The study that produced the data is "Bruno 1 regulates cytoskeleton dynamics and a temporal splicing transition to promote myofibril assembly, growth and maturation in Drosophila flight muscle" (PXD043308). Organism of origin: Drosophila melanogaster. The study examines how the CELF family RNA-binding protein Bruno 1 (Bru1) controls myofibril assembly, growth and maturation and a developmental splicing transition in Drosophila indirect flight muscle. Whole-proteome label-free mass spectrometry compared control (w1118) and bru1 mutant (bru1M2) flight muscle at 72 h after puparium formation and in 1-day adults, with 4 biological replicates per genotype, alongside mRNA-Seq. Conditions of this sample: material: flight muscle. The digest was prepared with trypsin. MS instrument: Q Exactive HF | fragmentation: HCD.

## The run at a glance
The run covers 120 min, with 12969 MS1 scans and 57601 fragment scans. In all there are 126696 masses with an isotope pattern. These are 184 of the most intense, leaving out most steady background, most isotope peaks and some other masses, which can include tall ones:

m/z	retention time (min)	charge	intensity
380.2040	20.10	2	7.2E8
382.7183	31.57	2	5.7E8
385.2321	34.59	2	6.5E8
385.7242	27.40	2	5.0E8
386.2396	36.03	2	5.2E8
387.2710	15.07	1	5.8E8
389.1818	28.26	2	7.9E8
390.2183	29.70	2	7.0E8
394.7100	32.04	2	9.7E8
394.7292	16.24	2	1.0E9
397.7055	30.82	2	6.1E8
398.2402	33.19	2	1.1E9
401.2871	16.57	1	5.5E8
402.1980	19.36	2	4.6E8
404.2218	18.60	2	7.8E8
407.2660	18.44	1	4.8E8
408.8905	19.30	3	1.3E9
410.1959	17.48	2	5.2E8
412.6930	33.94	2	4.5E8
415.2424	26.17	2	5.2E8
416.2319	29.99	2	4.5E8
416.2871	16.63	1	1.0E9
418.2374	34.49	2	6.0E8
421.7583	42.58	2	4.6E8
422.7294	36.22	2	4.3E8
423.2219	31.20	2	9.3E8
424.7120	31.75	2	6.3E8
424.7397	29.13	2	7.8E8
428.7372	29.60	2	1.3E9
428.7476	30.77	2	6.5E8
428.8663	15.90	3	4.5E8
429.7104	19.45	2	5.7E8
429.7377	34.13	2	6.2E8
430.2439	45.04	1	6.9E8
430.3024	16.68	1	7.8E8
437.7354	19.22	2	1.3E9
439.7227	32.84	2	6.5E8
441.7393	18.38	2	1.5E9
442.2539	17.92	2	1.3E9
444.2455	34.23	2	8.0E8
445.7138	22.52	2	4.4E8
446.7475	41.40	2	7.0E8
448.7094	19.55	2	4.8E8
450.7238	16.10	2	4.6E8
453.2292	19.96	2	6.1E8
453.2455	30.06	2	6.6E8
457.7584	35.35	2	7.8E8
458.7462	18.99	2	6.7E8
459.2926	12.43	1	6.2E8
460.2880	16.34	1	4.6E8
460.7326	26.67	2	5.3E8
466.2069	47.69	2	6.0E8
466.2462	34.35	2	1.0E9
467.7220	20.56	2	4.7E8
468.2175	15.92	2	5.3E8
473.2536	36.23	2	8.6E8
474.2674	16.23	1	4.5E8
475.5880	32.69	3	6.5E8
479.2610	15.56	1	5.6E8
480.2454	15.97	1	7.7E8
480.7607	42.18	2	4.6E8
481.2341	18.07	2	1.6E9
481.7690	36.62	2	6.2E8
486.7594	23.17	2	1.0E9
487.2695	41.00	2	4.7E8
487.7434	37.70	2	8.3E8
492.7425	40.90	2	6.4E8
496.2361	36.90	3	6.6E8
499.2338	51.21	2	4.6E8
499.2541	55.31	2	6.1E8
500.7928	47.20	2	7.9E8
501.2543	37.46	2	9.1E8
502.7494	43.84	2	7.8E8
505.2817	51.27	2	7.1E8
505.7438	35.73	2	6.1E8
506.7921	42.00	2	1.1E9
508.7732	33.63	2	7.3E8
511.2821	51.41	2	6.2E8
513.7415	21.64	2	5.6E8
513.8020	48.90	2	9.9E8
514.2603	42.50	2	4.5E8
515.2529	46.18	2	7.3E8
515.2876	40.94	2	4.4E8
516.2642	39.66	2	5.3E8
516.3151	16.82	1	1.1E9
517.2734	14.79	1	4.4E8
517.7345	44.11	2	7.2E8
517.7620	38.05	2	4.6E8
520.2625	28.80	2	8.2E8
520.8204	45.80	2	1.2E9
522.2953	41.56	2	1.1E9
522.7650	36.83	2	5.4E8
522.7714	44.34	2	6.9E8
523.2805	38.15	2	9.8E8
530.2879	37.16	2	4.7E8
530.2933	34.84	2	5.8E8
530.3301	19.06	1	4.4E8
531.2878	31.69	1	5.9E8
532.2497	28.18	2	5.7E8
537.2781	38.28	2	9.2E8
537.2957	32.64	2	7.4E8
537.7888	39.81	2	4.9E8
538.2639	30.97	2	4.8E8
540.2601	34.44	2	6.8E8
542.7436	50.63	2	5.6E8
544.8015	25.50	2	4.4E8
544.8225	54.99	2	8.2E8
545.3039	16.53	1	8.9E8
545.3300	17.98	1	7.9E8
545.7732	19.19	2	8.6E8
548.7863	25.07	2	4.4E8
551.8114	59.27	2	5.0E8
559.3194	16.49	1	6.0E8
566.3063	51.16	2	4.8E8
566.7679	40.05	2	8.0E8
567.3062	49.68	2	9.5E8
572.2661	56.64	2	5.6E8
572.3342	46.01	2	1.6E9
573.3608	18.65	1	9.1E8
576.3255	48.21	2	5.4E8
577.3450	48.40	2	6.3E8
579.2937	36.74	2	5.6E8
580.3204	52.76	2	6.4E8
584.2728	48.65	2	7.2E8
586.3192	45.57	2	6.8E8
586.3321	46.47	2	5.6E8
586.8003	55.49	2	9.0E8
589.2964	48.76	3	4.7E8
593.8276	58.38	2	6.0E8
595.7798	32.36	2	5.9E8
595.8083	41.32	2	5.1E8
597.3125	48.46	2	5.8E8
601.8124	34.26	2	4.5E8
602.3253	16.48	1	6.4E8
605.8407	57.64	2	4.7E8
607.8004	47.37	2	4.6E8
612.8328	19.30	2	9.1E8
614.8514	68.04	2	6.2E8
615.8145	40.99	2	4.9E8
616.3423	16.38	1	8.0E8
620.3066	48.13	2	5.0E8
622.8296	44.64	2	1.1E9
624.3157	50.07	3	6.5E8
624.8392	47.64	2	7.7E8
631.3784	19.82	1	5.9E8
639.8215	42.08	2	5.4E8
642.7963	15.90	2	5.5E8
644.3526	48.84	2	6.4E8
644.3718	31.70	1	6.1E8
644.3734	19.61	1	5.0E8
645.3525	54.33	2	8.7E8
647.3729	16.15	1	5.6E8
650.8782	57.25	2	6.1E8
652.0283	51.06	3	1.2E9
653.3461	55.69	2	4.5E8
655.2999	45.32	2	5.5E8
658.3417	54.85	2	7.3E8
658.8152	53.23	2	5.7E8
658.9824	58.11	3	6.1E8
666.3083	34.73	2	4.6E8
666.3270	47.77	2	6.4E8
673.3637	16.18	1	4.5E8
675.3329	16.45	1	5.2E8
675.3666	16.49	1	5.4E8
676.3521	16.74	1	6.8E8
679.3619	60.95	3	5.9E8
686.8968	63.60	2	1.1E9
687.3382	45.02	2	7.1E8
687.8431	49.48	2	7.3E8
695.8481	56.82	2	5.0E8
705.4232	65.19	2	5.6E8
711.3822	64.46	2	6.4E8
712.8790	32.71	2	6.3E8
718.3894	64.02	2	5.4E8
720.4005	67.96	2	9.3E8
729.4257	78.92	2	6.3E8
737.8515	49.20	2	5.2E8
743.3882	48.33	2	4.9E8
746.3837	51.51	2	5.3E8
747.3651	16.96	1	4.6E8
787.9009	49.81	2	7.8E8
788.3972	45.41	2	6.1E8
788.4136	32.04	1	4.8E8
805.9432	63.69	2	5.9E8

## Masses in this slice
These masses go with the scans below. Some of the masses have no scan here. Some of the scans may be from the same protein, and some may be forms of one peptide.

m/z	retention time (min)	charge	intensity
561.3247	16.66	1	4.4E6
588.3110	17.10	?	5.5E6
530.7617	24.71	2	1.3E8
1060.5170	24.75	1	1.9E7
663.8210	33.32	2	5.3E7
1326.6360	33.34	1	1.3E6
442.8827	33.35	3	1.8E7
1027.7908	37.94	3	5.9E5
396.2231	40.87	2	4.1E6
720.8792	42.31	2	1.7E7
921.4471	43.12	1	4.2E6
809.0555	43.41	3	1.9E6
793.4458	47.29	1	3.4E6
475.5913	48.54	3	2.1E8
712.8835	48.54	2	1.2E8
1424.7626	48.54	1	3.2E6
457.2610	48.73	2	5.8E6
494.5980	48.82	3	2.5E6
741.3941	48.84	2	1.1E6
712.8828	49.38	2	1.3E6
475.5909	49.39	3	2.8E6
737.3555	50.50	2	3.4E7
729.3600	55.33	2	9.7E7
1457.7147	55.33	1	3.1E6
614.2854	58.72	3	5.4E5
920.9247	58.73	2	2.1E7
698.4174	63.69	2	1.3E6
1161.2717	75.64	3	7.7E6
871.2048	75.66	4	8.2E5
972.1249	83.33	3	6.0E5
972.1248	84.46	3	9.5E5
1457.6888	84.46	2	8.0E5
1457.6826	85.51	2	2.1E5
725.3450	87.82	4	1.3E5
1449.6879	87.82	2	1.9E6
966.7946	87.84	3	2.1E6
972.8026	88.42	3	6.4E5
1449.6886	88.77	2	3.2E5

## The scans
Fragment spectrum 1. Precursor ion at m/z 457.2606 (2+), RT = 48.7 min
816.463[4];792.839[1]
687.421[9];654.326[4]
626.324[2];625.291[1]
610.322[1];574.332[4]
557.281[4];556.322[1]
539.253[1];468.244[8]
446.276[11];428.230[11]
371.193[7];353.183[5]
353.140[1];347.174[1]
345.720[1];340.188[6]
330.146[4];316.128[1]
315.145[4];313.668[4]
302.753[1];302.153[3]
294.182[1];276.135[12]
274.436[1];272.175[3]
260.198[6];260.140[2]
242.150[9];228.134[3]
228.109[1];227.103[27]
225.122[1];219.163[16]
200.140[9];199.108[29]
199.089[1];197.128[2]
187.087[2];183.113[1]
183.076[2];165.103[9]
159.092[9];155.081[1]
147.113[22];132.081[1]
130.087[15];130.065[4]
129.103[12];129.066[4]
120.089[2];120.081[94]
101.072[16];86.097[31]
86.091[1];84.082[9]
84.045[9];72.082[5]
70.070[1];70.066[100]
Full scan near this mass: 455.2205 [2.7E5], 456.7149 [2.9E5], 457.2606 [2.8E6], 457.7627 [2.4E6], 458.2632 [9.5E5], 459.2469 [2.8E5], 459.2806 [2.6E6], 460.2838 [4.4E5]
Fragment annotation: 147.113 -> y1, 260.198 -> y2, 446.276 -> y3, 574.332 -> y4, 687.421 -> y5, 816.463 -> y6, 227.103 -> b2, 340.188 -> b3, 468.244 -> b4, 654.326 -> b5, 129.103 -> y1-H2O, 130.087 -> y1-NH3, 556.322 -> y4-H2O, 199.108 -> a2, 242.150 -> IQ internal, 315.145 -> QW internal, 353.183 -> EIQ-H2O internal, 371.193 -> EIQ internal, 428.230 -> IQW internal, 70.066 -> immonium P, 84.045 -> immonium E-H2O, 84.082 -> immonium K-NH3, 86.097 -> immonium L/I, 101.072 -> immonium Q, 159.092 -> immonium W
Proposed peptides: {"PEIQWIK": "99%"}

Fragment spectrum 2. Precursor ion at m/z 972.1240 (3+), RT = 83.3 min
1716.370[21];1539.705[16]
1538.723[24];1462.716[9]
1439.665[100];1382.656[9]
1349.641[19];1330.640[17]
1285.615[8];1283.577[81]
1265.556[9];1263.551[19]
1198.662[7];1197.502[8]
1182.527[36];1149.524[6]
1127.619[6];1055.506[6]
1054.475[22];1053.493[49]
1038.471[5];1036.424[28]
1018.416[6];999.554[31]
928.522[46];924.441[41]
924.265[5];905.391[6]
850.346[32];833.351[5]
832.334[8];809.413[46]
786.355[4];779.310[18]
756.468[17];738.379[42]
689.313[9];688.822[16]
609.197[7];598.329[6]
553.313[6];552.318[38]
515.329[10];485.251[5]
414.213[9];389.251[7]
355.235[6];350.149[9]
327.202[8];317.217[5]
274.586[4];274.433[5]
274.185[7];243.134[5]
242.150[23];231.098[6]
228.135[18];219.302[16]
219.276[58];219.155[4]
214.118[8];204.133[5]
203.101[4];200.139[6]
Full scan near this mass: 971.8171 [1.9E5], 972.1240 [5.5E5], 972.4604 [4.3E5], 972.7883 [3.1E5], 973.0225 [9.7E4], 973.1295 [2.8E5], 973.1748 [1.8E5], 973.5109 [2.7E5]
Fragment annotation: 389.251 -> y3, 552.318 -> y4, 738.379 -> y6, 809.413 -> y7, 924.441 -> y8, 1053.493 -> y9, 1182.527 -> y10, 1283.577 -> y11, 1382.656 -> y12, 1439.665 -> y13, 1538.723 -> y14, 609.197 -> b5, 779.310 -> b7, 850.346 -> b8, 1036.424 -> b9, 1149.524 -> b10, 1263.551 -> b11, 1265.556 -> y11-H2O, 832.334 -> b8-H2O, 1018.416 -> b9-H2O, 200.139 -> LN-CO internal, 203.101 -> TE-CO internal, 228.135 -> LN internal, 231.098 -> TE internal, 242.150 -> GIA internal, 327.202 -> NLV internal, 414.213 -> WLN internal, 485.251 -> AWLN internal
Proposed peptides: {"M[Oxidation]SMQDGIAWLNLVGVTEEDAGEYTLR": "60%", "MSM[Oxidation]QDGIAWLNLVGVTEEDAGEYTLR": "40%"}
The site of the modification is ambiguous.

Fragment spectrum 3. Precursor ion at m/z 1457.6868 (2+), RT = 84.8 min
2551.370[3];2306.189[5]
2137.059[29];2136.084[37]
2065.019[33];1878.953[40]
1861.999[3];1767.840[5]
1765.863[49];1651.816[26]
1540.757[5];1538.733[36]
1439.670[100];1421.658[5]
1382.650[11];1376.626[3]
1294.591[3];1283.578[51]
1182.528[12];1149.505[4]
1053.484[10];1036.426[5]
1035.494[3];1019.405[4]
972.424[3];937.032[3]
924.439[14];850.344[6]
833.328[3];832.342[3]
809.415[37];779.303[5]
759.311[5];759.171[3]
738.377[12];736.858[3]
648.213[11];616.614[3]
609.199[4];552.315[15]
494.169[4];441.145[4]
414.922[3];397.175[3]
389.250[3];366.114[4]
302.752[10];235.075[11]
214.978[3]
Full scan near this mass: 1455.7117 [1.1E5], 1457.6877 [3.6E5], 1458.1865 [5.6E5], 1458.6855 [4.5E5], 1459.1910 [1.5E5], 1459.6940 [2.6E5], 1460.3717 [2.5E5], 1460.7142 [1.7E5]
Fragment annotation: 389.250 -> y3, 552.315 -> y4, 738.377 -> y6, 809.415 -> y7, 924.439 -> y8, 1053.484 -> y9, 1182.528 -> y10, 1283.578 -> y11, 1382.650 -> y12, 1439.670 -> y13, 1538.733 -> y14, 1651.816 -> y15, 1765.863 -> y16, 1878.953 -> y17, 2065.019 -> y18, 2136.084 -> y19, 2306.189 -> y21, 235.075 -> b2, 366.114 -> b3, 494.169 -> b4, 609.199 -> b5, 779.303 -> b7, 850.344 -> b8, 1036.426 -> b9, 1149.505 -> b10, 1376.626 -> b12, 1421.658 -> y13-H2O, 648.213 -> b6-H2O, 832.342 -> b8-H2O, 833.328 -> b8-NH3, 972.424 -> b9-CH4SO, 1019.405 -> b9-NH3
Proposed peptides: {"M[Oxidation]SMQDGIAWLNLVGVTEEDAGEYTLR": "85%", "MSM[Oxidation]QDGIAWLNLVGVTEEDAGEYTLR": "15%"}
The site of the modification is ambiguous.

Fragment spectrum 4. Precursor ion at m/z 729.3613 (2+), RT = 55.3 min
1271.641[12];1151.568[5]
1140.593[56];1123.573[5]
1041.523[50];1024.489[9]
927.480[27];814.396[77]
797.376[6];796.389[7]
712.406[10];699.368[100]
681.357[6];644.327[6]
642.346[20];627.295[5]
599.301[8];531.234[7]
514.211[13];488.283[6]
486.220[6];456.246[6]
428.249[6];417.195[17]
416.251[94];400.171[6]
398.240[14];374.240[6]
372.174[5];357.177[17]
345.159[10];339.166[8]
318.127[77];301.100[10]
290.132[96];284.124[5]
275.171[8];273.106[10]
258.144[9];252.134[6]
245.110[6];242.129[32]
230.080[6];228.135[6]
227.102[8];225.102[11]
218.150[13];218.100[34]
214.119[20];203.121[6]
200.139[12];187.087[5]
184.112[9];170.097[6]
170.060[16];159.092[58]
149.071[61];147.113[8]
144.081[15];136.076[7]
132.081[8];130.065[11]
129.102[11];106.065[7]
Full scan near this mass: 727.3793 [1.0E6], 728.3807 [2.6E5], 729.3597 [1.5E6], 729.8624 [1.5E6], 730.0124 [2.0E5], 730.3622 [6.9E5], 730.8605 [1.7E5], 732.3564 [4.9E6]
Fragment annotation: 147.113 -> y1, 218.150 -> y2, 416.251 -> y4, 642.346 -> y6, 699.368 -> y7, 814.396 -> y8, 927.480 -> y9, 1041.523 -> y10, 1140.593 -> y11, 1271.641 -> y12, 318.127 -> b2, 417.195 -> b3, 531.234 -> b4, 644.327 -> b5, 129.102 -> y1-H2O, 200.139 -> y2-H2O, 398.240 -> y4-H2O, 681.357 -> y7-H2O, 796.389 -> y8-H2O, 797.376 -> y8-NH3, 1024.489 -> y10-NH3, 1123.573 -> y11-NH3, 514.211 -> b4-NH3, 627.295 -> b5-NH3, 290.132 -> a2, 214.119 -> VN internal, 227.102 -> PE internal, 228.135 -> NI internal, 284.124 -> GPE internal, 345.159 -> MVN internal, 159.092 -> immonium W
Proposed peptides: {"WMVNIDGPEPTAK": "99%"}

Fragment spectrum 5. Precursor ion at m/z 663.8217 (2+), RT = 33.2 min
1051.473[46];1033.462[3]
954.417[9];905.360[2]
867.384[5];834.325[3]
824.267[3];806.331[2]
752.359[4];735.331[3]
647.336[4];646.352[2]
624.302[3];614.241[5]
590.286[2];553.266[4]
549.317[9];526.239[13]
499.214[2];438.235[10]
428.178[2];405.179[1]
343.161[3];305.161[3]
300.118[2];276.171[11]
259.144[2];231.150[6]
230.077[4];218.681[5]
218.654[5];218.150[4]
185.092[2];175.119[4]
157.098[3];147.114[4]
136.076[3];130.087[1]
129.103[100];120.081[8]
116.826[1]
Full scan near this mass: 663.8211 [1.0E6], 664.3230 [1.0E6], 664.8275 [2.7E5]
Fragment annotation: 147.114 -> y1, 218.150 -> y2, 438.235 -> y4, 553.266 -> y5, 624.302 -> y6, 752.359 -> y7, 867.384 -> y8, 954.417 -> y9, 1051.473 -> y10, 526.239 -> y10^2, 590.286 -> y11^2, 276.171 -> b2, 129.103 -> y1-H2O, 130.087 -> y1-NH3, 735.331 -> y7-NH3, 1033.462 -> y10-H2O, 259.144 -> b2-NH3, 157.098 -> PS-CO internal, 185.092 -> PS internal, 300.118 -> PSD internal, 428.178 -> PSDQ internal, 499.214 -> PSDQA internal, 614.241 -> PSDQAD internal, 120.081 -> immonium F, 136.076 -> immonium Y
Proposed peptides: {"FKPSDQADGYAK": "99%"}

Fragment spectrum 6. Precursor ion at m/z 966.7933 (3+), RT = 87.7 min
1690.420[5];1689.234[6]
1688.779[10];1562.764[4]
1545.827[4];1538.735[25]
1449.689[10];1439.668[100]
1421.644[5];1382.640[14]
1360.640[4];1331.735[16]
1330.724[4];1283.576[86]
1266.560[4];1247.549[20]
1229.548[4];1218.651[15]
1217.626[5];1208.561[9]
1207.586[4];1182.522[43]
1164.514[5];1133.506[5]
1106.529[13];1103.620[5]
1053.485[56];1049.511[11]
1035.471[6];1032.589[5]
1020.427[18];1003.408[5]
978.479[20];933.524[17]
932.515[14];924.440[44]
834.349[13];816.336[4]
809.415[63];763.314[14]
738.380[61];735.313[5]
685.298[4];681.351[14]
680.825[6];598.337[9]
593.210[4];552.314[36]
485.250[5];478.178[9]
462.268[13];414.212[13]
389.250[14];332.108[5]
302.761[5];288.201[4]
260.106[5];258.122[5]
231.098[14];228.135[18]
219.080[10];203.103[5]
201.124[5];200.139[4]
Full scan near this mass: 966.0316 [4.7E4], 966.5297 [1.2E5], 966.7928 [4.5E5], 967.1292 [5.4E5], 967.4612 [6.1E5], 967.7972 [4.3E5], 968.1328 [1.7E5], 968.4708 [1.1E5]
Against scan 3, the neutral mass is about 16.00 Da lighter. Shared peaks include that scan's y7, y8, y9, y10, y11, y12, y13 and y14. Moved by the same mass: that scan's b2 to 219.080, b4 to 478.178, b5 to 593.210, b7 to 763.314, b8 to 834.349.
Fragment annotation: 288.201 -> y2, 389.250 -> y3, 552.314 -> y4, 681.351 -> y5, 738.380 -> y6, 809.415 -> y7, 924.440 -> y8, 1053.485 -> y9, 1182.522 -> y10, 1283.576 -> y11, 1382.640 -> y12, 1439.668 -> y13, 1538.735 -> y14, 219.080 -> b2, 478.178 -> b4, 593.210 -> b5, 763.314 -> b7, 834.349 -> b8, 1020.427 -> b9, 1133.506 -> b10, 1247.549 -> b11, 1360.640 -> b12, 1035.471 -> y9-H2O, 1164.514 -> y10-H2O, 1266.560 -> y11-NH3, 1421.644 -> y13-H2O, 332.108 -> b3-H2O, 816.336 -> b8-H2O, 1003.408 -> b9-NH3, 1229.548 -> b11-H2O, 735.313 -> a7, 1449.689 -> precursor^2, 200.139 -> LN-CO internal, 201.124 -> VT internal, 203.103 -> TE-CO internal, 228.135 -> LN internal, 231.098 -> TE internal, 258.122 -> AW internal, 260.106 -> MQ internal, 414.212 -> WLN internal, 485.250 -> AWLN internal
Proposed peptides: {"MSMQDGIAWLNLVGVTEEDAGEYTLR": "99%"}

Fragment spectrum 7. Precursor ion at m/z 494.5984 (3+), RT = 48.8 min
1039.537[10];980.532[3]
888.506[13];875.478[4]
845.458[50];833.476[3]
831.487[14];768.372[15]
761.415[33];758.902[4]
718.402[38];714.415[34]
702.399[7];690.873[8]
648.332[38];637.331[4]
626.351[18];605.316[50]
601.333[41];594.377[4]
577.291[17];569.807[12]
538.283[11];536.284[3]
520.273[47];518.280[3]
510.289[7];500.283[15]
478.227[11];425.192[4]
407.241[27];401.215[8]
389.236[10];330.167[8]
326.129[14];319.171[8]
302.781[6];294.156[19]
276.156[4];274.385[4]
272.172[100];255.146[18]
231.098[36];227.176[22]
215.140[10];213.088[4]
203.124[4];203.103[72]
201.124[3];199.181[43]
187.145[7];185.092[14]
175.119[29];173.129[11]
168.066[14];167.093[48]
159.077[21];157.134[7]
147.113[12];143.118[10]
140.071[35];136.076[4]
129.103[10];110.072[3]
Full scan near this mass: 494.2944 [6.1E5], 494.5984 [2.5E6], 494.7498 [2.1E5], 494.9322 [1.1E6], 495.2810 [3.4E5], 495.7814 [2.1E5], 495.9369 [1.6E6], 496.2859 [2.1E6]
Fragment annotation: 175.119 -> y1, 272.172 -> y2, 401.215 -> y3, 500.283 -> y4, 601.333 -> y5, 714.415 -> y6, 845.458 -> y7, 1039.537 -> y8, 520.273 -> y8^2, 569.807 -> y9^2, 626.351 -> y10^2, 690.873 -> y11^2, 231.098 -> b2, 637.331 -> b5, 319.171 -> b5^2, 768.372 -> b6, 255.146 -> y2-NH3, 213.088 -> b2-H2O, 203.103 -> a2, 173.129 -> TV-CO internal, 187.145 -> IT-CO internal, 201.124 -> TV internal, 215.140 -> IT internal, 294.156 -> VH[Carbamidomethyl] internal, 326.129 -> H[Carbamidomethyl]M internal, 330.167 -> TVE internal, 407.241 -> IVH[Carbamidomethyl] internal, 536.284 -> EIVH[Carbamidomethyl] internal, 538.283 -> IVH[Carbamidomethyl]M internal, 110.072 -> immonium H
Proposed peptides: {"TEIVH[Carbamidomethyl]MITVEPR": "90%"}

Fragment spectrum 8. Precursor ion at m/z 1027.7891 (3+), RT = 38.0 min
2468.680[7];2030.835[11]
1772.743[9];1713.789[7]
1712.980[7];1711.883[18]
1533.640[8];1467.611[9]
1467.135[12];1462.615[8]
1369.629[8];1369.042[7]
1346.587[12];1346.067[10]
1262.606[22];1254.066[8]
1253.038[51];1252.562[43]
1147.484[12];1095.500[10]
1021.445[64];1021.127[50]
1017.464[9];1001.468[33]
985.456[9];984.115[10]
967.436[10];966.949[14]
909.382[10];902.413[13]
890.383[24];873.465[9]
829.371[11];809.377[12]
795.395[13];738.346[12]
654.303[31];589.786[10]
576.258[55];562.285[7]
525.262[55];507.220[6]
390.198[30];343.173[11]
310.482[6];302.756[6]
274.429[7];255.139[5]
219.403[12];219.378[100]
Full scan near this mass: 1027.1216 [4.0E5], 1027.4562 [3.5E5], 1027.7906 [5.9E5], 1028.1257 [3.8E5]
Fragment annotation: 390.198 -> y4, 576.258 -> y6, 890.383 -> y10, 1147.484 -> y13, 1462.615 -> y16, 1533.640 -> y17, 1772.743 -> y20, 2030.835 -> y22, 343.173 -> b3, 525.262 -> b10^2, 589.786 -> b11^2, 654.303 -> b12^2, 738.346 -> b14^2, 809.377 -> b16^2, 902.413 -> b18^2, 966.949 -> b19^2, 1095.500 -> b22^2, 1252.562 -> b26^2, 1467.135 -> b31^2, 829.371 -> b17-NH3^2, 1021.127 -> precursor-H2O^3, 1021.445 -> precursor-NH3^3
Proposed peptides: {"EGRPPRPSGDEEPAAAGEEGAEGAADGEGGEK isolated at M+2": "90%"}

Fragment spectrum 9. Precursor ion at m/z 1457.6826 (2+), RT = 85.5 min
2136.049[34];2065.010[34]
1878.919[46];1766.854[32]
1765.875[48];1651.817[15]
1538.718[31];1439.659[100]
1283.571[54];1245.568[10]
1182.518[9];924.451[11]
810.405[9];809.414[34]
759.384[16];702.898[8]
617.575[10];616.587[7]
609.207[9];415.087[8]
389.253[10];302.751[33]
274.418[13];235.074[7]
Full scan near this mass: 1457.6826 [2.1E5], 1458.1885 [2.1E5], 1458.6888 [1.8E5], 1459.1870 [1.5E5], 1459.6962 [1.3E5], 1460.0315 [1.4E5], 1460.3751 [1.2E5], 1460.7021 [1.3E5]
The same precursor as scan 3. Shared peaks include scan 3's y11, y13, y14, y15, y16, y17, y18 and y19.
Fragment annotation: 389.253 -> y3, 809.414 -> y7, 924.451 -> y8, 1182.518 -> y10, 1283.571 -> y11, 1439.659 -> y13, 1538.718 -> y14, 1651.817 -> y15, 1765.875 -> y16, 1878.919 -> y17, 2065.010 -> y18, 2136.049 -> y19, 235.074 -> b2, 609.207 -> b5
Proposed peptides: {"M[Oxidation]SMQDGIAWLNLVGVTEEDAGEYTLR": "75%", "MSM[Oxidation]QDGIAWLNLVGVTEEDAGEYTLR": "20%"}
The site of the modification is ambiguous.

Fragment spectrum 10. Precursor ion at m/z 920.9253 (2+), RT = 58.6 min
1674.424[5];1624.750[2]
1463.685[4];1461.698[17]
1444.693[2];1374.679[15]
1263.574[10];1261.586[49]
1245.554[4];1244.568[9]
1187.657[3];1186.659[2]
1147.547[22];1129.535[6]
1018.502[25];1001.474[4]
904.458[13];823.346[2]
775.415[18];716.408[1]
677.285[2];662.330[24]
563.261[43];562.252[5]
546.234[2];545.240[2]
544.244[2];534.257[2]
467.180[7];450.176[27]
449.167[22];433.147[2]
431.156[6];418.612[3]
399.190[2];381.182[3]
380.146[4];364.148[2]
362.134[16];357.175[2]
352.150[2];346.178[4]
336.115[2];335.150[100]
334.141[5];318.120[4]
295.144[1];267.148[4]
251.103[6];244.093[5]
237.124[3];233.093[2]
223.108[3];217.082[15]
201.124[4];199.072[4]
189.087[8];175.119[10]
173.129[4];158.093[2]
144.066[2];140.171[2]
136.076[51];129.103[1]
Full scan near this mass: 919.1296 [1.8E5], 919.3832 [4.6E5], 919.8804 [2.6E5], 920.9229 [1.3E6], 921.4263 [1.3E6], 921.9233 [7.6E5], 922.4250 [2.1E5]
Fragment annotation: 175.119 -> y1, 335.150 -> y2, 450.176 -> y3, 563.261 -> y4, 662.330 -> y5, 775.415 -> y6, 904.458 -> y7, 1018.502 -> y8, 1147.547 -> y9, 1261.586 -> y10, 1374.679 -> y11, 1461.698 -> y12, 1624.750 -> y13, 217.082 -> b2, 380.146 -> b3, 467.180 -> b4, 823.346 -> b7, 158.093 -> y1-NH3, 318.120 -> y2-NH3, 433.147 -> y3-NH3, 546.234 -> y4-NH3, 1001.474 -> y8-NH3, 1129.535 -> y9-H2O, 1244.568 -> y10-NH3, 199.072 -> b2-H2O, 362.134 -> b3-H2O, 449.167 -> b4-H2O, 562.252 -> b5-H2O, 677.285 -> b6-NH3, 189.087 -> a2, 352.150 -> a3, 173.129 -> SL-CO internal, 201.124 -> SL internal, 223.108 -> YS-CO internal, 233.093 -> YS-H2O internal, 244.093 -> NE internal, 251.103 -> YS internal, 357.175 -> LNE internal, 136.076 -> immonium Y
Proposed peptides: {"DTYSLNENELVLDC[Carbamidomethyl]R": "99%"}

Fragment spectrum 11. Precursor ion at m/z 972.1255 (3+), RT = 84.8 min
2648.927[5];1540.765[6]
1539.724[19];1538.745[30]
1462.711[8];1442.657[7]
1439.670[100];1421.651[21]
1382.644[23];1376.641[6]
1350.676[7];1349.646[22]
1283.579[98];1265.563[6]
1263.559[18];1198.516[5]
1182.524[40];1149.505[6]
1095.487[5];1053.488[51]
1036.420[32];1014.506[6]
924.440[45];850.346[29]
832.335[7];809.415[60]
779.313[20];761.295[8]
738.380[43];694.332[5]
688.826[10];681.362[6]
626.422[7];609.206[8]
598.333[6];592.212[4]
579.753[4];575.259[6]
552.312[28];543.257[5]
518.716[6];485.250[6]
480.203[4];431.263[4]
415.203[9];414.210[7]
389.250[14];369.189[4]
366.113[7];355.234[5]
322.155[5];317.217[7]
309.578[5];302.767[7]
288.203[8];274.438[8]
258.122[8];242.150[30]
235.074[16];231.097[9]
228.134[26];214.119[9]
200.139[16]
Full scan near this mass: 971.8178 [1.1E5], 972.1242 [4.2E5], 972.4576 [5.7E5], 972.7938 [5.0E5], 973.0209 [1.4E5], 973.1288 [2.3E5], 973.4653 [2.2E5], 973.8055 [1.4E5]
The same neutral mass as scan 3, at another charge and at about the same time. The peaks in common include that scan's y7, y8, y9, y10, y11, y12, y13 and y14.
Fragment annotation: 288.203 -> y2, 389.250 -> y3, 552.312 -> y4, 681.362 -> y5, 738.380 -> y6, 809.415 -> y7, 924.440 -> y8, 1053.488 -> y9, 1182.524 -> y10, 1283.579 -> y11, 1382.644 -> y12, 1439.670 -> y13, 1538.745 -> y14, 235.074 -> b2, 366.113 -> b3, 609.206 -> b5, 779.313 -> b7, 850.346 -> b8, 1036.420 -> b9, 1149.505 -> b10, 1263.559 -> b11, 1376.641 -> b12, 1265.563 -> y11-H2O, 1421.651 -> y13-H2O, 761.295 -> b7-H2O, 832.335 -> b8-H2O, 200.139 -> LN-CO internal, 228.134 -> LN internal, 231.097 -> TE internal, 242.150 -> GIA internal, 258.122 -> AW internal, 485.250 -> AWLN internal
Proposed peptides: {"M[Oxidation]SMQDGIAWLNLVGVTEEDAGEYTLR": "98%"}

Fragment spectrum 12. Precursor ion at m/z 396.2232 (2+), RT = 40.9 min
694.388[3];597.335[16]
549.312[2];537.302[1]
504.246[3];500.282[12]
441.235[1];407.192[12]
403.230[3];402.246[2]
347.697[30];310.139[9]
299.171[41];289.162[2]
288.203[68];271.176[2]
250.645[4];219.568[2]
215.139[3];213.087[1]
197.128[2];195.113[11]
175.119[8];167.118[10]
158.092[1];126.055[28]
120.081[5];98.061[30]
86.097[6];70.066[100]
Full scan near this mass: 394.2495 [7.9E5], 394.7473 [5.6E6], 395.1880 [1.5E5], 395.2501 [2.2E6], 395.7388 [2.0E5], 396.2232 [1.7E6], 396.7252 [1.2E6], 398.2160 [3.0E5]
Fragment annotation: 175.119 -> y1, 288.203 -> y2, 403.230 -> y3, 500.282 -> y4, 250.645 -> y4^2, 597.335 -> y5, 299.171 -> y5^2, 694.388 -> y6, 347.697 -> y6^2, 195.113 -> b2, 504.246 -> b5, 158.092 -> y1-NH3, 271.176 -> y2-NH3, 167.118 -> a2, 213.087 -> PD internal, 310.139 -> PPD internal, 407.192 -> PPPD internal, 70.066 -> immonium P, 86.097 -> immonium L/I
Proposed peptides: {"PPPPDLR": "99%"}

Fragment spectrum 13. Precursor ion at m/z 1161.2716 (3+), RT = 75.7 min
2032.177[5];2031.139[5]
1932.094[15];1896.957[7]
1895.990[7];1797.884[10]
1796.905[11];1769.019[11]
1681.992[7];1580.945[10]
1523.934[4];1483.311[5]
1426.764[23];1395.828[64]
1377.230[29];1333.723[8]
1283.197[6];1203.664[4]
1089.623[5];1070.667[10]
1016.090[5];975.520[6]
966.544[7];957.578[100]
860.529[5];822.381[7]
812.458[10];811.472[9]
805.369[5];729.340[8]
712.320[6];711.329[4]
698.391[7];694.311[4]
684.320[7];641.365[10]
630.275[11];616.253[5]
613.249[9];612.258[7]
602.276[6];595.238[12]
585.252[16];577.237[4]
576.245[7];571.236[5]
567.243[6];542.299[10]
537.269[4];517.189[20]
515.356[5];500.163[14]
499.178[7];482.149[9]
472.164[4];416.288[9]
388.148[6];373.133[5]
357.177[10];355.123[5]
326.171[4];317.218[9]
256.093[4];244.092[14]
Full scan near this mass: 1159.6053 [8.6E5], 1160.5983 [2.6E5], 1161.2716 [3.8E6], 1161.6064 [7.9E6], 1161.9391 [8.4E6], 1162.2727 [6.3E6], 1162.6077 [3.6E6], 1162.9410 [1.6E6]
Fragment annotation: 317.218 -> y3, 416.288 -> y4, 515.356 -> y5, 860.529 -> y8, 957.578 -> y9, 1070.667 -> y10, 1395.828 -> y13, 1523.934 -> y14, 1580.945 -> y15, 1681.992 -> y16, 1769.019 -> y17, 1932.094 -> y18, 966.544 -> y18^2, 2031.139 -> y19, 1016.090 -> y19^2, 1089.623 -> y20^2, 1283.197 -> y23^2, 1333.723 -> y24^2, 1377.230 -> y25^2, 1426.764 -> y26^2, 1483.311 -> y27^2, 388.148 -> b4, 517.189 -> b5, 630.275 -> b6, 729.340 -> b7, 256.093 -> b3-H2O, 499.178 -> b5-H2O, 500.163 -> b5-NH3, 612.258 -> b6-H2O, 613.249 -> b6-NH3, 711.329 -> b7-H2O, 712.320 -> b7-NH3, 602.276 -> a6, 244.092 -> EN internal, 326.171 -> PEV internal, 357.177 -> NEI internal, 542.299 -> PPTFV internal, 641.365 -> PPTFVV internal
Proposed peptides: {"GSENEIVSTC[Carbamidomethyl]NLFVYSTGKPEVIPPTFVVGIK": "99%"}

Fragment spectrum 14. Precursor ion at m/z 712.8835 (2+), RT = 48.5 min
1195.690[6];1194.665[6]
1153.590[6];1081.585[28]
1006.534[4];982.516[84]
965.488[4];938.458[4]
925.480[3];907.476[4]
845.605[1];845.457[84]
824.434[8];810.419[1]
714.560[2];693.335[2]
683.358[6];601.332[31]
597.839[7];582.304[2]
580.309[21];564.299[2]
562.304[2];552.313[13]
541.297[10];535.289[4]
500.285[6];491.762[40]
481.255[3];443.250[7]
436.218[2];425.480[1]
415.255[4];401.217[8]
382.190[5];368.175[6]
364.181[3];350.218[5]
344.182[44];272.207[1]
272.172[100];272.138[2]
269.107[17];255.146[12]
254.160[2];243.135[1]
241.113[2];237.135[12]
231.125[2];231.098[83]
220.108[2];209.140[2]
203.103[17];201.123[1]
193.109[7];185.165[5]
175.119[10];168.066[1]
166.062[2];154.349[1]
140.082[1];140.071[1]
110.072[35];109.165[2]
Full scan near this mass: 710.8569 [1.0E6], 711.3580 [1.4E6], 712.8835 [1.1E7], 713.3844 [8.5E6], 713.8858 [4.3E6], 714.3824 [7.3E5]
Relative to scan 7, the neutral mass is about 57.02 Da lighter. Shared peaks include that scan's b2, y1, y2, y3, y4, y5 and y7. Shifted by that mass, divided by the ion's charge: scan 7's b5 to 580.309, y8 to 982.516, y8^2 to 491.762, y9^2 to 541.297, y10^2 to 597.839.
Fragment annotation: 175.119 -> y1, 272.172 -> y2, 401.217 -> y3, 500.285 -> y4, 601.332 -> y5, 845.457 -> y7, 982.516 -> y8, 491.762 -> y8^2, 1081.585 -> y9, 541.297 -> y9^2, 1194.665 -> y10, 597.839 -> y10^2, 231.098 -> b2, 344.182 -> b3, 443.250 -> b4, 580.309 -> b5, 824.434 -> b7, 925.480 -> b8, 1153.590 -> b10, 254.160 -> y2-H2O, 255.146 -> y2-NH3, 965.488 -> y8-NH3, 562.304 -> b5-H2O, 693.335 -> b6-H2O, 907.476 -> b8-H2O, 1006.534 -> b9-H2O, 203.103 -> a2, 415.255 -> a4, 552.313 -> a5, 201.123 -> TV internal, 209.140 -> VH-CO internal, 237.135 -> VH internal, 241.113 -> HM-CO internal, 243.135 -> EI internal, 269.107 -> HM internal, 350.218 -> IVH internal, 368.175 -> VHM internal, 382.190 -> HMI internal, 110.072 -> immonium H
Proposed peptides: {"TEIVHMITVEPR": "99%"}

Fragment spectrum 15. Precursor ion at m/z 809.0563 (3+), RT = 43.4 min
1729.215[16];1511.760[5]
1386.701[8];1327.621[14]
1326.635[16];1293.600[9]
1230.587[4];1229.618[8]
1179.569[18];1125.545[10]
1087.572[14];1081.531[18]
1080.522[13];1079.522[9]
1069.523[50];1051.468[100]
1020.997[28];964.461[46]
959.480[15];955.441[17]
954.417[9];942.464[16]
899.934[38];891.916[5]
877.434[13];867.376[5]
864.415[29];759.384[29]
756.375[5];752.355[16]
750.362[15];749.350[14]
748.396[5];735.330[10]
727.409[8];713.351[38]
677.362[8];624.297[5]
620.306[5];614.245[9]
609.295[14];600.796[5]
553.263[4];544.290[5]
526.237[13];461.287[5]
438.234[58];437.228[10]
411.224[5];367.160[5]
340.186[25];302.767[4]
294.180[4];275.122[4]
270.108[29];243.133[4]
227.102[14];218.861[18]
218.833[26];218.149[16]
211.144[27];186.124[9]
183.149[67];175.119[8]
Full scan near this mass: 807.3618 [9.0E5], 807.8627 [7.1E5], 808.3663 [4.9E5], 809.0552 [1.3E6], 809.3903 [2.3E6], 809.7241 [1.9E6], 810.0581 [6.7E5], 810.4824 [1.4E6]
Relative to scan 5, the neutral mass is about 1098.52 Da heavier. Recurring here: scan 5's y4, y5, y6, y7, y8, y9, y10 and y10^2.
Fragment annotation: 218.149 -> y2, 438.234 -> y4, 553.263 -> y5, 624.297 -> y6, 752.355 -> y7, 867.376 -> y8, 954.417 -> y9, 1051.468 -> y10, 526.237 -> y10^2, 1179.569 -> y11, 1326.635 -> y12, 1511.760 -> y13, 756.375 -> y13^2, 864.415 -> y15^2, 899.934 -> y16^2, 964.461 -> y17^2, 1020.997 -> y18^2, 1069.523 -> y19^2, 713.351 -> y19^3, 735.330 -> y7-NH3, 955.441 -> y17-H2O^2, 1125.545 -> y20-NH3^2, 270.108 -> b3-H2O, 367.160 -> b4-H2O, 609.295 -> b6-H2O, 1081.531 -> b10-H2O, 183.149 -> PI-CO internal, 211.144 -> PI internal, 227.102 -> EP internal, 243.133 -> IE internal, 340.186 -> EPI internal, 411.224 -> PIEA internal, 461.287 -> K[Carbamidomethyl]FK internal, 614.245 -> PSDQAD internal
Proposed peptides: {"GTEPIEASEK[Carbamidomethyl]FKPSDQADGYAK": "90%"}

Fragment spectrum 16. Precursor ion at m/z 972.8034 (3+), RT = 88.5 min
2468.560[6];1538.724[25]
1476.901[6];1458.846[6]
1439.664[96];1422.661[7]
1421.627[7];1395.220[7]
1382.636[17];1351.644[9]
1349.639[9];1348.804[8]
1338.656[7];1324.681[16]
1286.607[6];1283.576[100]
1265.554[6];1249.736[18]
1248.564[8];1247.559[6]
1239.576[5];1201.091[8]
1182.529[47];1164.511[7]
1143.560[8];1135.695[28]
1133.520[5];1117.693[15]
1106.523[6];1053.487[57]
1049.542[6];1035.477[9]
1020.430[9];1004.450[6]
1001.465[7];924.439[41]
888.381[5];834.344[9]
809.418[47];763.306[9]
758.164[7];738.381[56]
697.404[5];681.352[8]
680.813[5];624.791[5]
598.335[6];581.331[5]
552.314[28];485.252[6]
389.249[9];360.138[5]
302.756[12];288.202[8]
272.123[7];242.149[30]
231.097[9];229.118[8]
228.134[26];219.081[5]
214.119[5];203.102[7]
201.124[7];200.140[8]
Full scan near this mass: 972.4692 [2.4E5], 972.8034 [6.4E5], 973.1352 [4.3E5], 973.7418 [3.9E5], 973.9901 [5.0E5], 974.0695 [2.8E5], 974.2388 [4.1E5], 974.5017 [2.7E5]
Fragment annotation: 288.202 -> y2, 389.249 -> y3, 552.314 -> y4, 681.352 -> y5, 738.381 -> y6, 809.418 -> y7, 924.439 -> y8, 1053.487 -> y9, 1182.529 -> y10, 1283.576 -> y11, 1382.636 -> y12, 1439.664 -> y13, 1538.724 -> y14, 219.081 -> b2, 1035.477 -> y9-H2O, 1164.511 -> y10-H2O, 1265.554 -> y11-H2O, 1422.661 -> y13-NH3, 200.140 -> LN-CO internal, 201.124 -> VT internal, 203.102 -> TE-CO internal, 228.134 -> LN internal, 231.097 -> TE internal, 242.149 -> GIA internal, 360.138 -> TEE internal, 485.252 -> AWLN internal
Proposed peptides: {"MSM[Oxidation]QDGIAWLNLVGVTEEDAGEYTLR isolated at M+2": "55%", "MSMQDGIAW[Oxidation]LNLVGVTEEDAGEYTLR isolated at M+2": "25%", "anything else": "20%"}
The site of the modification is ambiguous.

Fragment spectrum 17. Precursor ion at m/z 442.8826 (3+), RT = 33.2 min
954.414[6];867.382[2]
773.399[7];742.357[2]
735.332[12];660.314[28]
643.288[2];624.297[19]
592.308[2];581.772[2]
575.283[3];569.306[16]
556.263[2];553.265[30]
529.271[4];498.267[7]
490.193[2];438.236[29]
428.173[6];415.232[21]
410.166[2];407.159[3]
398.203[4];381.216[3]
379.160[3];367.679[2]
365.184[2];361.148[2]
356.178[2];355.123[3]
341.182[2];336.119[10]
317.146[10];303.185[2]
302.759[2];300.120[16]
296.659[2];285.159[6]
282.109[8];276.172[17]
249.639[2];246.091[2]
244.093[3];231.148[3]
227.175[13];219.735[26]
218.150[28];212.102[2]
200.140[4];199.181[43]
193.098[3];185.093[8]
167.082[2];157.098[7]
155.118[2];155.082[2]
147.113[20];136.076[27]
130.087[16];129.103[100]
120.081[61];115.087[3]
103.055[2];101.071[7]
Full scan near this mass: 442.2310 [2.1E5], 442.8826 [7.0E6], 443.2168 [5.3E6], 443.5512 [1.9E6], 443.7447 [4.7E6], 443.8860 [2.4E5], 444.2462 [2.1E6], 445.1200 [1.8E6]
The same neutral mass as scan 5, at another charge and at about the same time. The peaks in common include scan 5's b2, y1, y2, y4, y5, y6, y8 and y9.
Fragment annotation: 147.113 -> y1, 218.150 -> y2, 381.216 -> y3, 438.236 -> y4, 553.265 -> y5, 624.297 -> y6, 867.382 -> y8, 954.414 -> y9, 276.172 -> b2, 575.283 -> b5, 129.103 -> y1-H2O, 130.087 -> y1-NH3, 200.140 -> y2-H2O, 735.332 -> y7-NH3, 367.679 -> y7-H2O^2, 581.772 -> b11-H2O^2, 244.093 -> ADG internal, 282.109 -> PSD-H2O internal, 300.120 -> PSD internal, 336.119 -> DGY internal, 407.159 -> ADGY internal, 101.071 -> immonium Q, 120.081 -> immonium F, 136.076 -> immonium Y
Proposed peptides: {"FKPSDQADGYAK": "99%"}
Probably mixed in: LIMNPNGK, 2+, precursor 443.75. Ions: 227.175 -> b2, 415.232 -> y4, 529.271 -> y5, 660.314 -> y6, 773.399 -> y7

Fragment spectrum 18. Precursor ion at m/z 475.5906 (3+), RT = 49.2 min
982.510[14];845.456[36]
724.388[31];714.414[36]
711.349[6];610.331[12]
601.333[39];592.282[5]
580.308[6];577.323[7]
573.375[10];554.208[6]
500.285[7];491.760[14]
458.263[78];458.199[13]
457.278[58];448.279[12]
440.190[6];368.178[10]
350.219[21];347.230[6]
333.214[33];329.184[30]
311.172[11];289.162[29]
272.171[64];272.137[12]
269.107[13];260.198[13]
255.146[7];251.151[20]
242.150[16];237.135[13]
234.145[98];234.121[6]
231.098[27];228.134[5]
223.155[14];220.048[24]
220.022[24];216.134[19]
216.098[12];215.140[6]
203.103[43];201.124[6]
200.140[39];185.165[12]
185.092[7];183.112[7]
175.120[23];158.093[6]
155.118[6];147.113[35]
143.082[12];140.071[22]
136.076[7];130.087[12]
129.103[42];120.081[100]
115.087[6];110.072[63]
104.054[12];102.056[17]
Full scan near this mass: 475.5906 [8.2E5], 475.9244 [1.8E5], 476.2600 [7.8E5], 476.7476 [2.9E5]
Same neutral mass as scan 14, at another charge. The peaks in common include that scan's b5, y1, y2, y4, y5, y7, y8 and y8^2.
Fragment annotation: 175.120 -> y1, 272.171 -> y2, 500.285 -> y4, 601.333 -> y5, 714.414 -> y6, 845.456 -> y7, 982.510 -> y8, 491.760 -> y8^2, 231.098 -> b2, 580.308 -> b5, 711.349 -> b6, 158.093 -> y1-NH3, 255.146 -> y2-NH3, 203.103 -> a2, 350.219 -> IVH internal, 102.056 -> immonium E, 104.054 -> immonium M, 110.072 -> immonium H
Proposed peptides: {"TEIVHMITVEPR": "99%"}

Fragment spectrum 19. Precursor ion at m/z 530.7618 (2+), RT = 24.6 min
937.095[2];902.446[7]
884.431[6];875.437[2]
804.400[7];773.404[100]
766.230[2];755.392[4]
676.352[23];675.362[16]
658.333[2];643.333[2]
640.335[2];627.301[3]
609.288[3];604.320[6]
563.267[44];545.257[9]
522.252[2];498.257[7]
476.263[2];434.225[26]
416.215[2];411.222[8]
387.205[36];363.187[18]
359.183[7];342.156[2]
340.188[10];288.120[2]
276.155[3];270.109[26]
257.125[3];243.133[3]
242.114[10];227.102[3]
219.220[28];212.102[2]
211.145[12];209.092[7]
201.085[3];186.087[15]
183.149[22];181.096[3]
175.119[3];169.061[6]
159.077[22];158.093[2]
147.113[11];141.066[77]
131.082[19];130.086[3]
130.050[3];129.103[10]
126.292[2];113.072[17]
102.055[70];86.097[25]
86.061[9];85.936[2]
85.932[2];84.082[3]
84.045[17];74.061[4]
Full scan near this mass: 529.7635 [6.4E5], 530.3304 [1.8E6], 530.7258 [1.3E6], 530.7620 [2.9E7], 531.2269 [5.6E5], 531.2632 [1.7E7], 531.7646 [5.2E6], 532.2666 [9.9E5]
Fragment annotation: 147.113 -> y1, 276.155 -> y2, 363.187 -> y3, 434.225 -> y4, 563.267 -> y5, 676.352 -> y6, 773.404 -> y7, 387.205 -> y7^2, 902.446 -> y8, 159.077 -> b2, 288.120 -> b3, 498.257 -> b5, 627.301 -> b6, 129.103 -> y1-H2O, 130.086 -> y1-NH3, 416.215 -> y4-H2O, 545.257 -> y5-H2O, 755.392 -> y7-H2O, 884.431 -> y8-H2O, 141.066 -> b2-H2O, 270.109 -> b3-H2O, 609.288 -> b6-H2O, 131.082 -> a2, 522.252 -> precursor-NH3^2, 183.149 -> PI-CO internal, 201.085 -> EA internal, 209.092 -> EP-H2O internal, 211.145 -> PI internal, 227.102 -> EP internal, 243.133 -> IE internal, 340.188 -> EPI internal, 411.222 -> PIEA internal, 74.061 -> immonium T, 84.045 -> immonium E-H2O, 84.082 -> immonium K-NH3, 86.097 -> immonium L/I, 102.055 -> immonium E
Proposed peptides: {"GTEPIEASEK": "99%"}

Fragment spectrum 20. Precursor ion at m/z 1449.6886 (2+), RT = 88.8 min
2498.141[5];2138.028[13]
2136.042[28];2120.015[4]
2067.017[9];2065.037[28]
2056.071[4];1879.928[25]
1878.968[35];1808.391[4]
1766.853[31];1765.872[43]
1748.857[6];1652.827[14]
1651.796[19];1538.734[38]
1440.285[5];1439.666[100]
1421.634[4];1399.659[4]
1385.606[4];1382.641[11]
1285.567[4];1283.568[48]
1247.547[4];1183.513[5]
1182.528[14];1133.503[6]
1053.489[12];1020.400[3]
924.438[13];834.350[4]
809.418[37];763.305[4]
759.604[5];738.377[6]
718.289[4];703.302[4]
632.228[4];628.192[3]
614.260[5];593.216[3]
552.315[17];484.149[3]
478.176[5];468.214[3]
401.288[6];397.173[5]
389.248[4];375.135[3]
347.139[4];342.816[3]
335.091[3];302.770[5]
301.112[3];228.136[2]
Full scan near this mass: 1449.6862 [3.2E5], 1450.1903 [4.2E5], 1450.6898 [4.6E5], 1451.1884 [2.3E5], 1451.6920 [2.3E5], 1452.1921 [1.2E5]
The same neutral mass as scan 6, in a different charge state. Recurring here: scan 6's y7, y8, y9, y10, y11, y12, y13 and y14.
Fragment annotation: 389.248 -> y3, 552.315 -> y4, 738.377 -> y6, 809.418 -> y7, 924.438 -> y8, 1053.489 -> y9, 1182.528 -> y10, 1283.568 -> y11, 1382.641 -> y12, 1439.666 -> y13, 1538.734 -> y14, 1651.796 -> y15, 1765.872 -> y16, 1878.968 -> y17, 2065.037 -> y18, 2136.042 -> y19, 478.176 -> b4, 593.216 -> b5, 763.305 -> b7, 834.350 -> b8, 1133.503 -> b10, 1247.547 -> b11, 1421.634 -> y13-H2O, 1748.857 -> y16-NH3, 632.228 -> b6-H2O, 228.136 -> LN internal, 301.112 -> QDG internal, 347.139 -> SMQ internal, 375.135 -> MQD internal
Proposed peptides: {"MSMQDGIAWLNLVGVTEEDAGEYTLR": "99%"}

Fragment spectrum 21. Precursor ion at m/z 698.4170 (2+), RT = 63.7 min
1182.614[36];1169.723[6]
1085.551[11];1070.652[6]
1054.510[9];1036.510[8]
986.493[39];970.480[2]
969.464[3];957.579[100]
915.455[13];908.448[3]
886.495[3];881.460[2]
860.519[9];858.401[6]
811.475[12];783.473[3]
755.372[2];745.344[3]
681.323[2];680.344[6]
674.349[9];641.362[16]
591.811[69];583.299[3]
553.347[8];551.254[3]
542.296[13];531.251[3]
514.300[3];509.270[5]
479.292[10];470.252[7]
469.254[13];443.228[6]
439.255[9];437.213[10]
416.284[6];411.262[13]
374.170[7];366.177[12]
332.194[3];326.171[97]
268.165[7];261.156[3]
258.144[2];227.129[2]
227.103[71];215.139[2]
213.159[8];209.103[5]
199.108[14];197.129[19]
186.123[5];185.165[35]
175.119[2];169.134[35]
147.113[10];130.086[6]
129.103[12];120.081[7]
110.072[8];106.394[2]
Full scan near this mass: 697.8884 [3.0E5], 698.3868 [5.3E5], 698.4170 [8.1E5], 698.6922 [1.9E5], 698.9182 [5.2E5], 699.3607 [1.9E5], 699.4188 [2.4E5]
Relative to scan 13, this peptide measures about 2085.97 Da lighter. Recurring here: that scan's y4, y8, y9 and y10.
Fragment annotation: 147.113 -> y1, 416.284 -> y4, 860.519 -> y8, 957.579 -> y9, 479.292 -> y9^2, 1070.652 -> y10, 1169.723 -> y11, 227.103 -> b2, 326.171 -> b3, 439.255 -> b4, 881.460 -> b8, 129.103 -> y1-H2O, 130.086 -> y1-NH3, 199.108 -> a2, 411.262 -> a4, 185.165 -> VI-CO internal, 213.159 -> VI internal, 443.228 -> PPTF internal, 542.296 -> PPTFV internal, 641.362 -> PPTFVV internal, 120.081 -> immonium F
Proposed peptides: {"PEVIPPTFVVGIK": "99%"}

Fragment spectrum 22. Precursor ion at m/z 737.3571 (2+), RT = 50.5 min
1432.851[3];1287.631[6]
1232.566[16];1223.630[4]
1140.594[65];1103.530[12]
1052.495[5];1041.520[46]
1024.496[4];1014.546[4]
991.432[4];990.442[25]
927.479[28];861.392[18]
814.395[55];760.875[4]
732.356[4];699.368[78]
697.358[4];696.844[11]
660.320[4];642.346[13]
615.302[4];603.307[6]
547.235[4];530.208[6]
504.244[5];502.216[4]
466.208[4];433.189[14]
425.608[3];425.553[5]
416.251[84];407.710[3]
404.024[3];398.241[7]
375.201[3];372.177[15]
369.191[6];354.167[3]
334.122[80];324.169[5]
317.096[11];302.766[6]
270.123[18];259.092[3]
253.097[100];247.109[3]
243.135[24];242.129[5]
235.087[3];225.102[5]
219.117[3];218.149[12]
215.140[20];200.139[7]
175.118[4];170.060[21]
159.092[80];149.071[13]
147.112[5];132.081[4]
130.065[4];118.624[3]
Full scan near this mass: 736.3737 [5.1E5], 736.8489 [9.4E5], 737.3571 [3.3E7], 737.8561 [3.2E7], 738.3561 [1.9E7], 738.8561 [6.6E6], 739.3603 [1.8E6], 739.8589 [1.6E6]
Against scan 4, the neutral mass is about 15.99 Da heavier. The peaks in common include scan 4's y2, y4, y6, y7, y8, y9, y10 and y11. Moved by the same mass: that scan's b2 to 334.122, b3 to 433.189, b4 to 547.235, b5 to 660.320, y12 to 1287.631.
Fragment annotation: 147.112 -> y1, 218.149 -> y2, 416.251 -> y4, 642.346 -> y6, 699.368 -> y7, 814.395 -> y8, 927.479 -> y9, 1041.520 -> y10, 1140.594 -> y11, 1287.631 -> y12, 334.122 -> b2, 433.189 -> b3, 547.235 -> b4, 660.320 -> b5, 200.139 -> y2-H2O, 398.241 -> y4-H2O, 1024.496 -> y10-NH3, 1223.630 -> y12-CH4SO, 270.123 -> b2-CH4SO, 369.191 -> b3-CH4SO, 530.208 -> b4-NH3, 159.092 -> immonium W
Proposed peptides: {"WM[Oxidation]VNIDGPEPTAK": "99%"}
Probably mixed in: IEELEEEVEAER, 2+, precursor 737.85. Ions: 175.118 -> y1, 243.135 -> b2, 372.177 -> b3, 375.201 -> y3, 504.244 -> y4, 603.307 -> y5, 732.356 -> y6, 861.392 -> y7, 990.442 -> y8, 1232.566 -> y10

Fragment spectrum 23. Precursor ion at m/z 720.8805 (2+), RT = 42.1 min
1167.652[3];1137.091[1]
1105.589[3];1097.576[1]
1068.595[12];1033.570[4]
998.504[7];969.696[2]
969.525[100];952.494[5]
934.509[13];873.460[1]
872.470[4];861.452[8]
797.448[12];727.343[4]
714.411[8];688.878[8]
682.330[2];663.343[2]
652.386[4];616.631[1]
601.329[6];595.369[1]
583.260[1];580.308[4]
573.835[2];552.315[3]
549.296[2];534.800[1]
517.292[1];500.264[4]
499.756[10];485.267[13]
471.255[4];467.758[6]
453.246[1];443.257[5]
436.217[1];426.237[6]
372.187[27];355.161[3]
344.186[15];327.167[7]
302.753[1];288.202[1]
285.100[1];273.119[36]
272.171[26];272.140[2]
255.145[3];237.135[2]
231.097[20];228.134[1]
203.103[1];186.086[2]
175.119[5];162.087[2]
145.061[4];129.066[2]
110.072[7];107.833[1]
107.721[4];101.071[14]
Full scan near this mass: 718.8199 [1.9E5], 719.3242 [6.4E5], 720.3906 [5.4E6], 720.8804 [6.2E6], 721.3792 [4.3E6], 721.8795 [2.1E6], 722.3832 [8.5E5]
Compared with scan 14, the neutral mass is about 15.99 Da heavier. Shared peaks include scan 14's b2, b5, y1, y2 and y5. Shifted by that mass, divided by the ion's charge: that scan's y7 to 861.452, y8 to 998.504, y8^2 to 499.756, y9 to 1097.576, y9^2 to 549.296.
Fragment annotation: 175.119 -> y1, 272.171 -> y2, 601.329 -> y5, 714.411 -> y6, 861.452 -> y7, 998.504 -> y8, 499.756 -> y8^2, 1097.576 -> y9, 549.296 -> y9^2, 231.097 -> b2, 580.308 -> b5, 727.343 -> b6, 255.145 -> y2-NH3, 797.448 -> y7-CH4SO, 934.509 -> y8-CH4SO, 467.758 -> y8-CH4SO^2, 1033.570 -> y9-CH4SO, 517.292 -> y9-CH4SO^2, 663.343 -> b6-CH4SO, 1105.589 -> b10-CH4SO, 203.103 -> a2, 552.315 -> a5, 688.878 -> precursor-CH4SO^2, 110.072 -> immonium H
Proposed peptides: {"TEIVHM[Oxidation]ITVEPR": "99%"}
Probably mixed in: SGQVVPGYGHAVLR, 2+, precursor 720.39. Ions: 145.061 -> b2, 273.119 -> b3, 288.202 -> y2, 372.187 -> b4, 471.255 -> b5, 595.369 -> y5, 652.386 -> y6, 872.470 -> y8, 969.525 -> y9, 1068.595 -> y10

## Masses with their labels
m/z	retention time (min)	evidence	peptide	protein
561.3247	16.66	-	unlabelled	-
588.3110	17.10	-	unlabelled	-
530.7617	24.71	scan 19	GTEPIEASEK	Strn-Mlck
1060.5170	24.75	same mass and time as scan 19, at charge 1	GTEPIEASEK	Strn-Mlck
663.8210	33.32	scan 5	FKPSDQADGYAK	Strn-Mlck
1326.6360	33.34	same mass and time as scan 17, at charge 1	FKPSDQADGYAK	Strn-Mlck
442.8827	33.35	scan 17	FKPSDQADGYAK	Strn-Mlck
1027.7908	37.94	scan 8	EGRPPRPSGDEEPAAAGEEGAEGAADGEGGEK isolated at M+2	Strn-Mlck
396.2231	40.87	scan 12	PPPPDLR	Strn-Mlck
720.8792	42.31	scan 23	TEIVHM[Oxidation]ITVEPR	Strn-Mlck
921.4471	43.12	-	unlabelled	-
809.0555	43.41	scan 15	GTEPIEASEK[Carbamidomethyl]FKPSDQADGYAK	Strn-Mlck
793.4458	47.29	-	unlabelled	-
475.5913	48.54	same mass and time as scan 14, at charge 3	TEIVHMITVEPR	Strn-Mlck
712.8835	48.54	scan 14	TEIVHMITVEPR	Strn-Mlck
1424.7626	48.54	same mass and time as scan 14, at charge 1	TEIVHMITVEPR	Strn-Mlck
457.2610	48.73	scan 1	PEIQWIK	Strn-Mlck
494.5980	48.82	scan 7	TEIVH[Carbamidomethyl]MITVEPR	Strn-Mlck
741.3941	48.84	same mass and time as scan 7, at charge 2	TEIVH[Carbamidomethyl]MITVEPR	Strn-Mlck
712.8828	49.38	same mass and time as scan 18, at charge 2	TEIVHMITVEPR	Strn-Mlck
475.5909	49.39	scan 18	TEIVHMITVEPR	Strn-Mlck
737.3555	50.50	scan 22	WM[Oxidation]VNIDGPEPTAK	Strn-Mlck
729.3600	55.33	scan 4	WMVNIDGPEPTAK	Strn-Mlck
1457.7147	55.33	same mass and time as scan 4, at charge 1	WMVNIDGPEPTAK	Strn-Mlck
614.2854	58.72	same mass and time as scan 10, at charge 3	DTYSLNENELVLDC[Carbamidomethyl]R	Strn-Mlck
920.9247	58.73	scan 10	DTYSLNENELVLDC[Carbamidomethyl]R	Strn-Mlck
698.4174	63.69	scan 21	PEVIPPTFVVGIK	Strn-Mlck
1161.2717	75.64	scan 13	GSENEIVSTC[Carbamidomethyl]NLFVYSTGKPEVIPPTFVVGIK	Strn-Mlck
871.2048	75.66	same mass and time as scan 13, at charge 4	GSENEIVSTC[Carbamidomethyl]NLFVYSTGKPEVIPPTFVVGIK	Strn-Mlck
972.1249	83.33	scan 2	M[Oxidation]SMQDGIAWLNLVGVTEEDAGEYTLR (site uncertain)	Strn-Mlck
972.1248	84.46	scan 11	M[Oxidation]SMQDGIAWLNLVGVTEEDAGEYTLR	Strn-Mlck
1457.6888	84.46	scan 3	M[Oxidation]SMQDGIAWLNLVGVTEEDAGEYTLR (site uncertain)	Strn-Mlck
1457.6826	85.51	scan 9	M[Oxidation]SMQDGIAWLNLVGVTEEDAGEYTLR (site uncertain)	Strn-Mlck
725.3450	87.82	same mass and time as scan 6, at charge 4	MSMQDGIAWLNLVGVTEEDAGEYTLR	Strn-Mlck
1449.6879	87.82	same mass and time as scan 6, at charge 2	MSMQDGIAWLNLVGVTEEDAGEYTLR	Strn-Mlck
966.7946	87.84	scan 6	MSMQDGIAWLNLVGVTEEDAGEYTLR	Strn-Mlck
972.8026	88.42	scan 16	MSM[Oxidation]QDGIAWLNLVGVTEEDAGEYTLR isolated at M+2 (uncertain)	Strn-Mlck, if the peptide is right
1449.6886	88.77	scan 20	MSMQDGIAWLNLVGVTEEDAGEYTLR	Strn-Mlck

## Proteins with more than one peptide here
- Scans 1, 2, 3, 4, 5, 6, 7, 8, 9, 10, 11, 12, 13, 14, 15, 17, 18, 19, 20, 21, 22 and 23: 12 peptides of Stretchin-Mlck, isoform R (Strn-Mlck, A1ZA73). These scans cover residues 1427-1438, 1449-1480, 1500-1506, 1528-1540, 1556-1581, 1584-1630 and 1637-1665 of its 1918 residues. Scan 16 may belong here too.